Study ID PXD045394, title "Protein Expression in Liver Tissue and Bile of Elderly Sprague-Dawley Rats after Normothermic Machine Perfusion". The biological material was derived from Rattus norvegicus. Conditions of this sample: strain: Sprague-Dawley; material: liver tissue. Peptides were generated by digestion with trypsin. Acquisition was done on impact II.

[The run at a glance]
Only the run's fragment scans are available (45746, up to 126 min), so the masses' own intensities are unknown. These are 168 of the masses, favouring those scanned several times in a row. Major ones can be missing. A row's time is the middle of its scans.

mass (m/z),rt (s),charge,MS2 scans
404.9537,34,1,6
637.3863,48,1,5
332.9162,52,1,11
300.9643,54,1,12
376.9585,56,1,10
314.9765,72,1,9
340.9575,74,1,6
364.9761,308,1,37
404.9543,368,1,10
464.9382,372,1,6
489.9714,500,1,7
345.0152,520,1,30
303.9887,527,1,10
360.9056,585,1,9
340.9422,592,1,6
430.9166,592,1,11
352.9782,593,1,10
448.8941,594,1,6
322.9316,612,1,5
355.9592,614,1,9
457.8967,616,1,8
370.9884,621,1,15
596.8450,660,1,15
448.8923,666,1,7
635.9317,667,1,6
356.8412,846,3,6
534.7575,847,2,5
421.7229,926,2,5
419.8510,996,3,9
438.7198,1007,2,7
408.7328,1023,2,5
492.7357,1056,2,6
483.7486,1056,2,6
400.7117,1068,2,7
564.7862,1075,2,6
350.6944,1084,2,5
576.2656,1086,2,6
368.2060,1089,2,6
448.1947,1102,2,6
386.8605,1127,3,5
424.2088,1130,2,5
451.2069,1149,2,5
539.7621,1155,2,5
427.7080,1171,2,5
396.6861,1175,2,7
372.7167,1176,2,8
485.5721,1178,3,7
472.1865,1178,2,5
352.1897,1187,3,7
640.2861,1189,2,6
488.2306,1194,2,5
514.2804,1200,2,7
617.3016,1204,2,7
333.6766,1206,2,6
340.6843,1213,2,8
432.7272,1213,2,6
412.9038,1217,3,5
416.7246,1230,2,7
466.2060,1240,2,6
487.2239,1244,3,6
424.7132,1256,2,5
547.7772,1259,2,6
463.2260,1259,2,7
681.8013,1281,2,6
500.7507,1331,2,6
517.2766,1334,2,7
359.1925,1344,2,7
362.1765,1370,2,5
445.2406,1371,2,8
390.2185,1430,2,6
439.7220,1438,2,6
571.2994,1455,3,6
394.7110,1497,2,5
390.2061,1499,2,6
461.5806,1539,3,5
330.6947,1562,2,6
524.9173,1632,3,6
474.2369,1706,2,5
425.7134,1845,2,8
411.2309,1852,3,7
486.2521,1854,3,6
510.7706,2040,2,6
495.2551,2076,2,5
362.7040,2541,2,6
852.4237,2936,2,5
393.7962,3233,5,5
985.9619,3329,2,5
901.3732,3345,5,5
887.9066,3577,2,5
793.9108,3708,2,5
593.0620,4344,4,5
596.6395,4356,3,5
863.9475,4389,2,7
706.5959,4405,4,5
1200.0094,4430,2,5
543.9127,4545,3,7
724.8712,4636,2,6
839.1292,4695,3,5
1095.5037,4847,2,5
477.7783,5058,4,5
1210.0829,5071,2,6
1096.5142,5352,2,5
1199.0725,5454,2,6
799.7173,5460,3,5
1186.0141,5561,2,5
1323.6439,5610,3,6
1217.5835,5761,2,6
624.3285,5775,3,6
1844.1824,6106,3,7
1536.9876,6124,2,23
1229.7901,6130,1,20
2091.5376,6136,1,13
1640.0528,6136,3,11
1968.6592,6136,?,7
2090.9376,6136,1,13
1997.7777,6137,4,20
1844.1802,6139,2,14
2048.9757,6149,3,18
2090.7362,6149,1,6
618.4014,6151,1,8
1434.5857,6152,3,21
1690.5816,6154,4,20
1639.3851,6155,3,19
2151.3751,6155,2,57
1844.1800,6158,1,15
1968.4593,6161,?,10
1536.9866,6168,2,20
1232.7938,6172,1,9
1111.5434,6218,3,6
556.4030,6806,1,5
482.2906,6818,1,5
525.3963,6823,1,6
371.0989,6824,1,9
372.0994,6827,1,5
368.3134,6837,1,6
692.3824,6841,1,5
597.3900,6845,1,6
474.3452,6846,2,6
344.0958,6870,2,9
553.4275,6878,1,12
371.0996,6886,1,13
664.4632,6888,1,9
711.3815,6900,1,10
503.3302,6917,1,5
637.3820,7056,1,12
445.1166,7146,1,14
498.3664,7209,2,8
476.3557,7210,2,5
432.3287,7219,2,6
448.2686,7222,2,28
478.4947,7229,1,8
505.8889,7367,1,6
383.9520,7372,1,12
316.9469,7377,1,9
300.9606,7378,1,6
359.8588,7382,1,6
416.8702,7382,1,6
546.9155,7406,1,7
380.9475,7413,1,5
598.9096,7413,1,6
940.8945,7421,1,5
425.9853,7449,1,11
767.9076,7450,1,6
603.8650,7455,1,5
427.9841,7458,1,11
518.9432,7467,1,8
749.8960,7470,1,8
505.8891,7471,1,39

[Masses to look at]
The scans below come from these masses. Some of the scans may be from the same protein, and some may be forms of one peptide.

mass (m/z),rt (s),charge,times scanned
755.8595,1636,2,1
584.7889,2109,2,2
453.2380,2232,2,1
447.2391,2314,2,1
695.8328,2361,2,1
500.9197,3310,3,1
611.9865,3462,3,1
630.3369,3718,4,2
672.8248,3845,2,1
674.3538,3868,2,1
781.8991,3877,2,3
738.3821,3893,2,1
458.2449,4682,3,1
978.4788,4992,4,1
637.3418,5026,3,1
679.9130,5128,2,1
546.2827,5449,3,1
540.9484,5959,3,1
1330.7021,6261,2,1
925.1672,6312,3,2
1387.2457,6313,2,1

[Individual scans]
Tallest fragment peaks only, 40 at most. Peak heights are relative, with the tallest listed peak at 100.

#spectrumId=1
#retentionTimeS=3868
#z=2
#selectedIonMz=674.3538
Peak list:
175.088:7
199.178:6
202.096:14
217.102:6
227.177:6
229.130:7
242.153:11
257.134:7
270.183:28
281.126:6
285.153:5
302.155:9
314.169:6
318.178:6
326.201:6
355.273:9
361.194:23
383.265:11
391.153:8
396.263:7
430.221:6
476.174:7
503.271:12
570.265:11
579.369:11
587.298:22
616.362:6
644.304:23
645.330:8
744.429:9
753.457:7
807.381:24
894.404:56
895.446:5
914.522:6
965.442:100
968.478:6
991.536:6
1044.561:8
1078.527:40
Assigned peaks:
361.194	y2 +WR
587.298	y4 +PE
644.304	y5 +G
807.381	y6 +Y
894.404	y7 +S
965.442	y8 +A
1078.527	y9 +L
270.183	b3 +GVI
383.265	b4 +L
570.265	y4-17
Suggested sequence: GVILASYGPEWR
Conf.: 0.99
Next best: n/a
From: Cytochrome P450 2D1 (Cyp2d1, P10633)

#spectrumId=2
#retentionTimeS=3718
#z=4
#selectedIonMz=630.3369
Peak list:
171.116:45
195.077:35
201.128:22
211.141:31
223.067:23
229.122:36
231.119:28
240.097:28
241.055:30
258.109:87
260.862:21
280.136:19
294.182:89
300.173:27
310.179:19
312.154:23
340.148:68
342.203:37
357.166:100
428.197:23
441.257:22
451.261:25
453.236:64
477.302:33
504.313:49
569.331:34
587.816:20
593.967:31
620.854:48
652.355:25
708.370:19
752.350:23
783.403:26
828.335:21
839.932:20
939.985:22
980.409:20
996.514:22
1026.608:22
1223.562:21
Assigned peaks:
294.182	y2 +FK
504.313	y4 +PI
477.302	y8^2
620.854	y11^2 +TAD
839.932	y15^2
593.967	y16^3 +T
939.985	y17^2 +V
996.514	y18^2 +L
783.403	y21^3 +QEV
171.116	b2 +AV
342.203	int EVL
451.261	int LVTH
Suggested sequence: AVQEVLVTHGEDTADRPPVPIFK
Conf.: 0.90
Next best: n/a
From: Cytochrome P450 2D1 (Cyp2d1, P10633) (or a close relative)

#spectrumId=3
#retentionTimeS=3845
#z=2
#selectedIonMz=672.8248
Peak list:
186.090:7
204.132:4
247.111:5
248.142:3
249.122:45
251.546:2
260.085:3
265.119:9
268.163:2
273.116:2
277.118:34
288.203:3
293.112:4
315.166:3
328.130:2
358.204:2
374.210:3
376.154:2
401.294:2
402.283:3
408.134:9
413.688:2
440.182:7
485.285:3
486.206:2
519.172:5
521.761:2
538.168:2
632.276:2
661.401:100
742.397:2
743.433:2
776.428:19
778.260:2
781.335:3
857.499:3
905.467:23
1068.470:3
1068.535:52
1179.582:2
Assigned peaks:
288.203	y2 +IR
661.401	y5 +PYL
776.428	y6 +D
905.467	y7 +E
1068.535	y8 +Y
277.118	b2 +FE
440.182	b3 +Y
249.122	a2
265.119	int EY-28
293.112	int EY
374.210	int PYL
Suggested sequence: FEYEDPYLIR
Conf.: 0.99
Next best: n/a
From: Cytochrome P450 2D1 (Cyp2d1, P10633) (or a close relative)

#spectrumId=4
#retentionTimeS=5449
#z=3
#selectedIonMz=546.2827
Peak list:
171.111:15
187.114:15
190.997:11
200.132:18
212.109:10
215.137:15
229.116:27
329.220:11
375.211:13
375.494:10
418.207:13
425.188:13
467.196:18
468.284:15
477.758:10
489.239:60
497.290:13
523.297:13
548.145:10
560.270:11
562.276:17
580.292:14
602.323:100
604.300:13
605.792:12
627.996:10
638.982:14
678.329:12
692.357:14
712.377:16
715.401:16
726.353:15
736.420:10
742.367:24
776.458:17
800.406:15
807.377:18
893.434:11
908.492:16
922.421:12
Assigned peaks:
418.207	y3 +ENR
489.239	y4 +A
602.323	y5 +L
715.401	y6 +L
467.196	b4
922.421	b8
562.276	b5-18
Suggested sequence: TFM[Oxidation]ALLDNLLAENR
Conf.: 0.90
Next best: n/a
From: Cytochrome P450 2D1 (Cyp2d1, P10633)

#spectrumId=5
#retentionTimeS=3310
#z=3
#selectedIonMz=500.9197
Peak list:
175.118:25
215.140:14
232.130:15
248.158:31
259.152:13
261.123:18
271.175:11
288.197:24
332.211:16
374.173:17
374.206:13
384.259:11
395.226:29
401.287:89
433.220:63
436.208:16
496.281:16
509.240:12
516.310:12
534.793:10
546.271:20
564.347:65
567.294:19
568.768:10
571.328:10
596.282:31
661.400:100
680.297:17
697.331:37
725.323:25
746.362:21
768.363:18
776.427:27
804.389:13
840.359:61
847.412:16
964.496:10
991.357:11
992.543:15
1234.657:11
Relative to scan 3, the neutral mass is about 156.10 Da heavier. The peaks in common include scan 3's y5 and y6. Shifted by that mass: that scan's b2 to 433.220 (b3 here), b3 to 596.282 (b4 here).
Assigned peaks:
175.118	y1 +R
401.287	y3 +LI
564.347	y4 +Y
661.400	y5 +P
776.427	y6 +D
433.220	b3 +RFE
596.282	b4 +Y
725.323	b5 +E
840.359	b6 +D
271.175	y2-17
384.259	y3-17
697.331	a5
261.123	int PY
374.206	int PYL
Suggested sequence: RFEYEDPYLIR
Conf.: 0.99
Next best: n/a
From: Cytochrome P450 2D1 (Cyp2d1, P10633) (or a close relative)

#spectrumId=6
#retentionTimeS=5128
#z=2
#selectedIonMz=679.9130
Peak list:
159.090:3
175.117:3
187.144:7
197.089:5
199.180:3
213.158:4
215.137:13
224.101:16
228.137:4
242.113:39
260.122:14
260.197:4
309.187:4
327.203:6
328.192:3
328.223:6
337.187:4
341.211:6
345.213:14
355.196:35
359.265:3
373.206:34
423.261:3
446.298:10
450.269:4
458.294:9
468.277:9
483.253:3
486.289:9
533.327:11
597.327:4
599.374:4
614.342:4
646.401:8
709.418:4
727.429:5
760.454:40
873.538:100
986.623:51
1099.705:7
Assigned peaks:
260.197	y2 +LK
359.265	y3 +V
446.298	y4 +S
533.327	y5 +S
760.454	y7 +NL
873.538	y8 +I
986.623	y9 +I
1099.705	y10 +L
260.122	b3 +GTT
373.206	b4 +L
486.289	b5 +I
599.374	b6 +I
242.113	b3-18
355.196	b4-18
468.277	b5-18
345.213	a4
458.294	a5
187.144	int TL-28
213.158	int VL
215.137	int TL
328.223	int TLI
Suggested sequence: GTTLIINLSSVLK
Conf.: 0.99
Next best: n/a
From: Cytochrome P450 2D1 (Cyp2d1, P10633) (or a close relative)

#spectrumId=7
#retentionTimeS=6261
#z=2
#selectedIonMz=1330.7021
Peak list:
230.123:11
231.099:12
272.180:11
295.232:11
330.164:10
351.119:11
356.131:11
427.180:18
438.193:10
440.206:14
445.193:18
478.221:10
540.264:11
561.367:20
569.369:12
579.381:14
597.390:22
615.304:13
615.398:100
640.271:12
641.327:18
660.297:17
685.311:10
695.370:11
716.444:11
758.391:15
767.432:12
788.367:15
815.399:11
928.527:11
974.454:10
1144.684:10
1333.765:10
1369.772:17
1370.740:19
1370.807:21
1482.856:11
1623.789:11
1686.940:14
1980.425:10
Assigned peaks:
569.369	y5
716.444	y6 +F
1369.772	y12
1482.856	y13 +I
1686.940	y15 +GF
445.193	b4
788.367	b7 +LTE
974.454	b9 +VS
928.527	y17-17^2
427.180	b4-18
540.264	b5-18
330.164	a3
Suggested sequence: VEESLTEVSGFIPEVLNTFPALLR
Conf.: 0.90
Next best: n/a
From: Cytochrome P450 2D1 (Cyp2d1, P10633)

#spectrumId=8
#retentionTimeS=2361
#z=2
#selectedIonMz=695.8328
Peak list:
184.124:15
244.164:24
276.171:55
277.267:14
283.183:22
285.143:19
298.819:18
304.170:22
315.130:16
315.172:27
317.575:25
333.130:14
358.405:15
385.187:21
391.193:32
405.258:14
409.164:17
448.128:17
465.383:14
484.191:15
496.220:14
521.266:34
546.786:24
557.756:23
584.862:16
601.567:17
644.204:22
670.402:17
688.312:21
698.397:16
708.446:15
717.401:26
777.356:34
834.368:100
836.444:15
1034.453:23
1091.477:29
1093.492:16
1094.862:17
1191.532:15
Assigned peaks:
276.171	y2 +TR
391.193	y3 +D
777.356	y7
834.368	y8 +G
1034.453	y10 +AE
1091.477	y11 +G
315.130	int GAEG
Suggested sequence: ISVGAEGPSMADTR
Conf.: 0.90
Next best: n/a
From: 5-oxoprolinase (Oplah, P97608)

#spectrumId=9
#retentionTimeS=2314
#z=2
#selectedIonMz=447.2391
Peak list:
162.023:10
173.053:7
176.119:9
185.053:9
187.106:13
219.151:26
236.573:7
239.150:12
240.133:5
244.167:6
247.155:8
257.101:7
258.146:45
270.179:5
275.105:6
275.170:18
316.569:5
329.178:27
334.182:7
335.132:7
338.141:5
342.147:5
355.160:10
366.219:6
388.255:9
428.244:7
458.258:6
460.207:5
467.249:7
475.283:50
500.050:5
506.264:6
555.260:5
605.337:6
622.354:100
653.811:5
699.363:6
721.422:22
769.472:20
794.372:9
Assigned peaks:
275.170	y2 +QK
388.255	y3 +L
475.283	y4 +S
622.354	y5 +F
721.422	y6 +V
173.053	b2 +GD
258.146	y2-17
458.258	y4-17
605.337	y5-17
Suggested sequence: GDVFSLQK
Conf.: 0.99
Next best: n/a
From: Cytochrome P450 2D1 (Cyp2d1, P10633)

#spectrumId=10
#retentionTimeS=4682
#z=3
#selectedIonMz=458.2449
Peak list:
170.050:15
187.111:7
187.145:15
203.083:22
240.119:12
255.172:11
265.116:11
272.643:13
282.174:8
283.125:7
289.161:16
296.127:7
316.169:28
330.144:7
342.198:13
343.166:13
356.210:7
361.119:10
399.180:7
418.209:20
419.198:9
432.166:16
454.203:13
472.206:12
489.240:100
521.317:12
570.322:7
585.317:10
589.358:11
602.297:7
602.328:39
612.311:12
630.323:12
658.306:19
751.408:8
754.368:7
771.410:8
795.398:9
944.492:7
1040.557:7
Relative to scan 4, this peptide measures about 264.11 Da lighter. The peaks in common include that scan's y3, y4 and y5. Moved by the same mass: that scan's b4 to 203.083 (b2 here).
Assigned peaks:
289.161	y2 +NR
418.209	y3 +E
489.240	y4 +A
602.328	y5 +L
944.492	y8 +DNL
203.083	b2 +MA
316.169	b3 +L
771.410	b7
472.206	y4-17
1040.557	y9-17
754.368	b7-17
Suggested sequence: MALLDNLLAENR
Conf.: 0.99
Next best: n/a
From: Cytochrome P450 2D1 (Cyp2d1, P10633)

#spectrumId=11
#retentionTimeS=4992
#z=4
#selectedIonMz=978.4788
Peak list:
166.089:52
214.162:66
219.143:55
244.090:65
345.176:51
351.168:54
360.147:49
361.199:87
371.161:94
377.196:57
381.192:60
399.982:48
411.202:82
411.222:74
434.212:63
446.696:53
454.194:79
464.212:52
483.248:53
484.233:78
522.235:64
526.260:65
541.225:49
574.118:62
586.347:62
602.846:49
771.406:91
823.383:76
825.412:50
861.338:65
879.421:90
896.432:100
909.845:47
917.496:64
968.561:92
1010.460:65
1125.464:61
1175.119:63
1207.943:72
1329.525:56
Assigned peaks:
879.421	y9
1010.460	y10 +M
1125.464	y11 +D
Suggested sequence: AVLSGPAGGVVGYSATTYHLEGGQPVIGFDMGGTSTDVSR
Conf.: 0.60
Next best: n/a
From: 5-oxoprolinase (Oplah, P97608), if the peptide is right

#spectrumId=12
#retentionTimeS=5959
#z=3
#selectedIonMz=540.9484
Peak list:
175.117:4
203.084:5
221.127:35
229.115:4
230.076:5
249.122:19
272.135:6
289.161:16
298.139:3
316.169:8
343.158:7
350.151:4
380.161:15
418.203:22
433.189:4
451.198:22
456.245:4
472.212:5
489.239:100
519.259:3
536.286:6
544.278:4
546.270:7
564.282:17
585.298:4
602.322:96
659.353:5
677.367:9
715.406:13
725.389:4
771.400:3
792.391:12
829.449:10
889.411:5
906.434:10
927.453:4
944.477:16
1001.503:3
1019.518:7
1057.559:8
Compared with scan 4, this peptide measures about 16.00 Da lighter. Recurring here: scan 4's y3, y4, y5 and y6. Moved by the same mass: scan 4's b4 to 451.198, b8 to 906.434.
Assigned peaks:
175.117	y1 +R
289.161	y2 +N
418.203	y3 +E
489.239	y4 +A
602.322	y5 +L
715.406	y6 +L
829.449	y7 +N
944.477	y8 +D
1057.559	y9 +L
249.122	b2 +TF
380.161	b3 +M
451.198	b4 +A
564.282	b5 +L
677.367	b6 +L
792.391	b7 +D
906.434	b8 +N
1019.518	b9 +L
272.135	y2-17
472.212	y4-17
585.298	y5-17
927.453	y8-17
433.189	b4-18
546.270	b5-18
659.353	b6-18
889.411	b8-17
1001.503	b9-18
221.127	a2
536.286	a5
203.084	int MA
229.115	int LD
230.076	int DN
316.169	int MAL
343.158	int LDN
350.151	int FMA
456.245	int LLDN
Suggested sequence: TFMALLDNLLAENR
Conf.: 0.99
Next best: n/a
From: Cytochrome P450 2D1 (Cyp2d1, P10633)

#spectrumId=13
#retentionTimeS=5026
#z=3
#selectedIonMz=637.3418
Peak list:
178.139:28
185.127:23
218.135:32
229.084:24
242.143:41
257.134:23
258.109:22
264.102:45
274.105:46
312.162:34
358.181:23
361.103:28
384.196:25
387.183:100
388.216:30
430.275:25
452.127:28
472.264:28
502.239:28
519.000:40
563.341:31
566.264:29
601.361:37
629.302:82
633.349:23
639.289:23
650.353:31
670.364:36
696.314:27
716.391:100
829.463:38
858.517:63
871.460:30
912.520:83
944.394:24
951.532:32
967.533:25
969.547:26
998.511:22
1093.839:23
Assigned peaks:
601.361	y5
716.391	y6 +D
912.520	y8 +PV
274.105	b3 +TGD
387.183	b4 +L
629.302	b6 +LE
998.511	b9 +IQQ
Suggested sequence: TGDLLEIQQPVDLEALR
Conf.: 0.90
Next best: n/a
From: 5-oxoprolinase (Oplah, P97608)

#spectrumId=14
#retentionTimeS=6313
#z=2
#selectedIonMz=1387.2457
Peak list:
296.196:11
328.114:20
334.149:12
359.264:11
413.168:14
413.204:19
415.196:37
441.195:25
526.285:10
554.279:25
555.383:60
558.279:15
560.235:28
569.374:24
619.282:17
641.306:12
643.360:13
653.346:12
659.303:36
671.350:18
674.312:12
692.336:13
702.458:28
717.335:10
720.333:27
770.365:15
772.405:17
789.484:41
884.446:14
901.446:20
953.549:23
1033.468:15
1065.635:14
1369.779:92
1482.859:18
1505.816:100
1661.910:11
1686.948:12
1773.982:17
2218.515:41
Compared with scan 7, the neutral mass is about 113.09 Da heavier. Recurring here: that scan's y5, y12, y13 and y15. Moved by the same mass: scan 7's b4 to 558.279 (b5 here), b7 to 901.446 (b8 here).
Assigned peaks:
569.374	y5
1369.779	y12
1482.859	y13 +I
1686.948	y15 +GF
1773.982	y16 +S
558.279	b5
772.405	b7 +LT
901.446	b8 +E
653.346	b6-18
Suggested sequence: LVEESLTEVSGFIPEVLNTFPALLR
Conf.: 0.90
Next best: n/a
From: Cytochrome P450 2D1 (Cyp2d1, P10633)

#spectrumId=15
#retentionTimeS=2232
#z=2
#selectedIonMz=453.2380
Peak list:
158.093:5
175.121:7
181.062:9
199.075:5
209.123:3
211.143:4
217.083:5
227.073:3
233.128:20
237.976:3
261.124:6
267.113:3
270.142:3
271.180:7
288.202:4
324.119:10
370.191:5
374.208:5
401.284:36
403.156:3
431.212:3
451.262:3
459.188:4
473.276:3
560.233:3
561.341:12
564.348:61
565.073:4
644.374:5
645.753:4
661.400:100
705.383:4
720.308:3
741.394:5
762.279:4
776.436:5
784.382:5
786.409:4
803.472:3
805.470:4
Compared with scan 3, this peptide measures about 439.17 Da lighter. Recurring here: scan 3's y2, y5 and y6.
Assigned peaks:
175.121	y1 +R
288.202	y2 +I
401.284	y3 +L
564.348	y4 +Y
661.400	y5 +P
776.436	y6 +D
158.093	y1-17
271.180	y2-17
644.374	y5-17
324.119	b3-18
217.083	a2
233.128	int PY-28
261.124	int PY
374.208	int PYL
Suggested sequence: EDPYLIR
Conf.: 0.99
Next best: n/a
From: Cytochrome P450 2D1 (Cyp2d1, P10633) (or a close relative)

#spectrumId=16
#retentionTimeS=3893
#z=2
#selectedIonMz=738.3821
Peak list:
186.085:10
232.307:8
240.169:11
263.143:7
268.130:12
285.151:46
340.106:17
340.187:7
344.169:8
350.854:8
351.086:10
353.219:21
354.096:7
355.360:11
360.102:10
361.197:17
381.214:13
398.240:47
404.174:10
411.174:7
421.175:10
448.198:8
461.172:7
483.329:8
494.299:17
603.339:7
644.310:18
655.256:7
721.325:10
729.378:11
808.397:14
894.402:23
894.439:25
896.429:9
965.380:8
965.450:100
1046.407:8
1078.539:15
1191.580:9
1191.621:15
Compared with scan 1, the neutral mass is about 128.06 Da heavier. The peaks in common include scan 1's y2, y5, y7, y8 and y9. Shifted by that mass: that scan's b3 to 398.240 (b4 here).
Assigned peaks:
361.197	y2 +WR
644.310	y5 +GPE
894.402	y7 +SY
965.450	y8 +A
1078.539	y9 +L
1191.621	y10 +I
186.085	b2 +QG
285.151	b3 +V
398.240	b4 +I
344.169	y2-17
268.130	b3-17
381.214	b4-17
494.299	b5-17
729.378	parent-18^2
Suggested sequence: QGVILASYGPEWR
Conf.: 0.99
Next best: n/a
From: Cytochrome P450 2D1 (Cyp2d1, P10633)

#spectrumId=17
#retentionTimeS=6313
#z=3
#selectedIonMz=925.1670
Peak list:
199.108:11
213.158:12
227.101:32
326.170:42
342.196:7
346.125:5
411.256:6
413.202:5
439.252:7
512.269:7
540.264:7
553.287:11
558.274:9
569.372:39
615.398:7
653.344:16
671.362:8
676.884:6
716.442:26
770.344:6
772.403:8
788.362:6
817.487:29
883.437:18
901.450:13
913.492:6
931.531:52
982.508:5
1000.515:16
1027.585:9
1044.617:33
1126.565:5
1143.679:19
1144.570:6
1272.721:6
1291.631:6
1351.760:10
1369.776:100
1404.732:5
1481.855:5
Same neutral mass as scan 14, at another charge and at about the same time. The peaks in common include that scan's b5, b7, b8, y5 and y12.
Assigned peaks:
569.372	y5
716.442	y6 +F
817.487	y7 +T
931.531	y8 +N
1044.617	y9 +L
1143.679	y10 +V
1272.721	y11 +E
1369.776	y12 +P
213.158	b2 +LV
342.196	b3 +E
558.274	b5 +ES
671.362	b6 +L
772.403	b7 +T
901.450	b8 +E
1000.515	b9 +V
1144.570	b11 +SG
1291.631	b12 +F
1404.732	b13 +I
1027.585	y9-17
1351.760	y12-18
676.884	y12-17^2
540.264	b5-18
653.344	b6-18
883.437	b8-18
982.508	b9-18
1126.565	b11-18
199.108	int PE-28
227.101	int PE
326.170	int PEV
346.125	int EES
439.252	int IPEV
Suggested sequence: LVEESLTEVSGFIPEVLNTFPALLR
Conf.: 0.99
Next best: n/a
From: Cytochrome P450 2D1 (Cyp2d1, P10633)

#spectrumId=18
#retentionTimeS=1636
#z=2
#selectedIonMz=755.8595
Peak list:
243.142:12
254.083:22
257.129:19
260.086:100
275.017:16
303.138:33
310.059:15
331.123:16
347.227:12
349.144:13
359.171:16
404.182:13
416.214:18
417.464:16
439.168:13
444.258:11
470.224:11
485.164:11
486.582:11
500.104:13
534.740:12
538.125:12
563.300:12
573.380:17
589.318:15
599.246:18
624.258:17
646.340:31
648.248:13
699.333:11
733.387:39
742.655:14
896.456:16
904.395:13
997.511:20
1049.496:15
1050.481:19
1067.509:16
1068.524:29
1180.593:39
Assigned peaks:
347.227	y3 +TVK
646.340	y7
733.387	y8 +S
896.456	y9 +Y
1067.509	y11 +GN
1180.593	y12 +I
260.086	b3 +SDG
331.123	b4 +A
1049.496	y11-18
1050.481	y11-17
Suggested sequence: SDGAIGNYSGGGQTVK
Conf.: 0.90
Next best: n/a
From: Methylated-DNA--protein-cysteine methyltransferase (Mgmt, P24528)

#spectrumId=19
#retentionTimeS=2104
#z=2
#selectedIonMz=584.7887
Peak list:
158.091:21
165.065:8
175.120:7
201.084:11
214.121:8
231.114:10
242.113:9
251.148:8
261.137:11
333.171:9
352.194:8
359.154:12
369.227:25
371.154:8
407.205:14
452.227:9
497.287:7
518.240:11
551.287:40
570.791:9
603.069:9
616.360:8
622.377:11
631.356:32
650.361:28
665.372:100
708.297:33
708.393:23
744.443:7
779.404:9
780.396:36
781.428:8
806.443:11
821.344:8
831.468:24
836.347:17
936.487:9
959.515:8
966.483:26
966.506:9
Assigned peaks:
175.120	y1 +R
369.227	y3 +PP
497.287	y4 +Q
665.372	y6 +PA
780.396	y7 +D
966.483	y8 +W
158.091	y1-17
352.194	y3-17
551.287	y5-17
Suggested sequence: TTWDPAQPPR
Conf.: 0.99
Next best: n/a
From: Cytochrome P450 2D1 (Cyp2d1, P10633) (or a close relative)

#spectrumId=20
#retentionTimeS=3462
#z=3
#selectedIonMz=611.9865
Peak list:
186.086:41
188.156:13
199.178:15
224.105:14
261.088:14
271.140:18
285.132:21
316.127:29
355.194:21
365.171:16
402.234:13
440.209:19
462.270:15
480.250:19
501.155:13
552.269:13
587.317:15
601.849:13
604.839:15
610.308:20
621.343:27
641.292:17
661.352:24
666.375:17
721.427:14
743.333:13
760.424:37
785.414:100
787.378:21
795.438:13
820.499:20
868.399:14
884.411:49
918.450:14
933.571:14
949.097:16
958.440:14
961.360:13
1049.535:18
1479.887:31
Assigned peaks:
402.234	y4
587.317	y6 +GQ
785.414	y8 +PT
316.127	b2 +EW
1049.535	b9
918.450	b8-18
Suggested sequence: EWLLAHEGIPTGQPASK
Conf.: 0.90
Next best: n/a
From: Methylated-DNA--protein-cysteine methyltransferase (Mgmt, P24528)

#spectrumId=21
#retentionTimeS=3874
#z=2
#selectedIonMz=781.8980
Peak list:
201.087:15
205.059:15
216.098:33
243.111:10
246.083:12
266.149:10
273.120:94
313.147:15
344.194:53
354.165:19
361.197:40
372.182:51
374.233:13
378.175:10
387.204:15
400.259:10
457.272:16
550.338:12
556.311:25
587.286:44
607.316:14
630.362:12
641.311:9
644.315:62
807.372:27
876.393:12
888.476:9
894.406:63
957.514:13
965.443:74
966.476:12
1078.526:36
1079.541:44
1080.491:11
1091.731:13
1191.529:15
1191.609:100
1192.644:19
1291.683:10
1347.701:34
Compared with scan 16, the neutral mass is about 87.03 Da heavier. Recurring here: that scan's y2, y5, y7, y8, y9 and y10. Shifted by that mass: scan 16's b2 to 273.120 (b3 here), b3 to 372.182 (b4 here).
Assigned peaks:
361.197	y2 +WR
587.286	y4 +PE
644.315	y5 +G
807.372	y6 +Y
894.406	y7 +S
965.443	y8 +A
1078.526	y9 +L
1191.609	y10 +I
1347.701	y12 +GV
216.098	b2 +SQ
273.120	b3 +G
372.182	b4 +V
876.393	y7-18
344.194	a4
Suggested sequence: SQGVILASYGPEWR
Conf.: 0.99
Next best: n/a
From: Cytochrome P450 2D1 (Cyp2d1, P10633)

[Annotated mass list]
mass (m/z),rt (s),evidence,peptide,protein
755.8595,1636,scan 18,SDGAIGNYSGGGQTVK,Mgmt
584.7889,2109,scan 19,TTWDPAQPPR,Cyp2d1 (or a close relative)
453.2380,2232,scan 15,EDPYLIR,Cyp2d1 (or a close relative)
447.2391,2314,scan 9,GDVFSLQK,Cyp2d1
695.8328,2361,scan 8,ISVGAEGPSMADTR,Oplah
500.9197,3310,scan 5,RFEYEDPYLIR,Cyp2d1 (or a close relative)
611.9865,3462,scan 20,EWLLAHEGIPTGQPASK,Mgmt
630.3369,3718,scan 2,AVQEVLVTHGEDTADRPPVPIFK,Cyp2d1 (or a close relative)
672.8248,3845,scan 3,FEYEDPYLIR,Cyp2d1 (or a close relative)
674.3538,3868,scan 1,GVILASYGPEWR,Cyp2d1
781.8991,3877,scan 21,SQGVILASYGPEWR,Cyp2d1
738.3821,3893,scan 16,QGVILASYGPEWR,Cyp2d1
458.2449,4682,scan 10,MALLDNLLAENR,Cyp2d1
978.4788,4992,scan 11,AVLSGPAGGVVGYSATTYHLEGGQPVIGFDMGGTSTDVSR (uncertain),"Oplah, if the peptide is right"
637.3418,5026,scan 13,TGDLLEIQQPVDLEALR,Oplah
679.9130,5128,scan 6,GTTLIINLSSVLK,Cyp2d1 (or a close relative)
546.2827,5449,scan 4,TFM[Oxidation]ALLDNLLAENR,Cyp2d1
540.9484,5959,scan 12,TFMALLDNLLAENR,Cyp2d1
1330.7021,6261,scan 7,VEESLTEVSGFIPEVLNTFPALLR,Cyp2d1
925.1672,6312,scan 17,LVEESLTEVSGFIPEVLNTFPALLR,Cyp2d1
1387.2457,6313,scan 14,LVEESLTEVSGFIPEVLNTFPALLR,Cyp2d1

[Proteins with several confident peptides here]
- Scans 1, 2, 3, 4, 5, 6, 7, 9, 10, 12, 14, 15, 16, 17, 19 and 21: 14 peptides of Cytochrome P450 2D1 (Cyp2d1, P10633). These scans cover residues 69-76, 89-111, 119-132, 197-207, 211-235, 249-272 and 395-407 of its 504 residues. 6 of the peptides could also come from a close relative.
- Scans 8 and 13: 2 peptides of 5-oxoprolinase (Oplah, P97608). These scans cover residues 157-173 and 719-732 of its 1288 residues. Scan 11 may belong here too.
- Scans 18 and 20: 2 peptides of Methylated-DNA--protein-cysteine methyltransferase (Mgmt, P24528). These scans cover residues 155-187 of its 209 residues.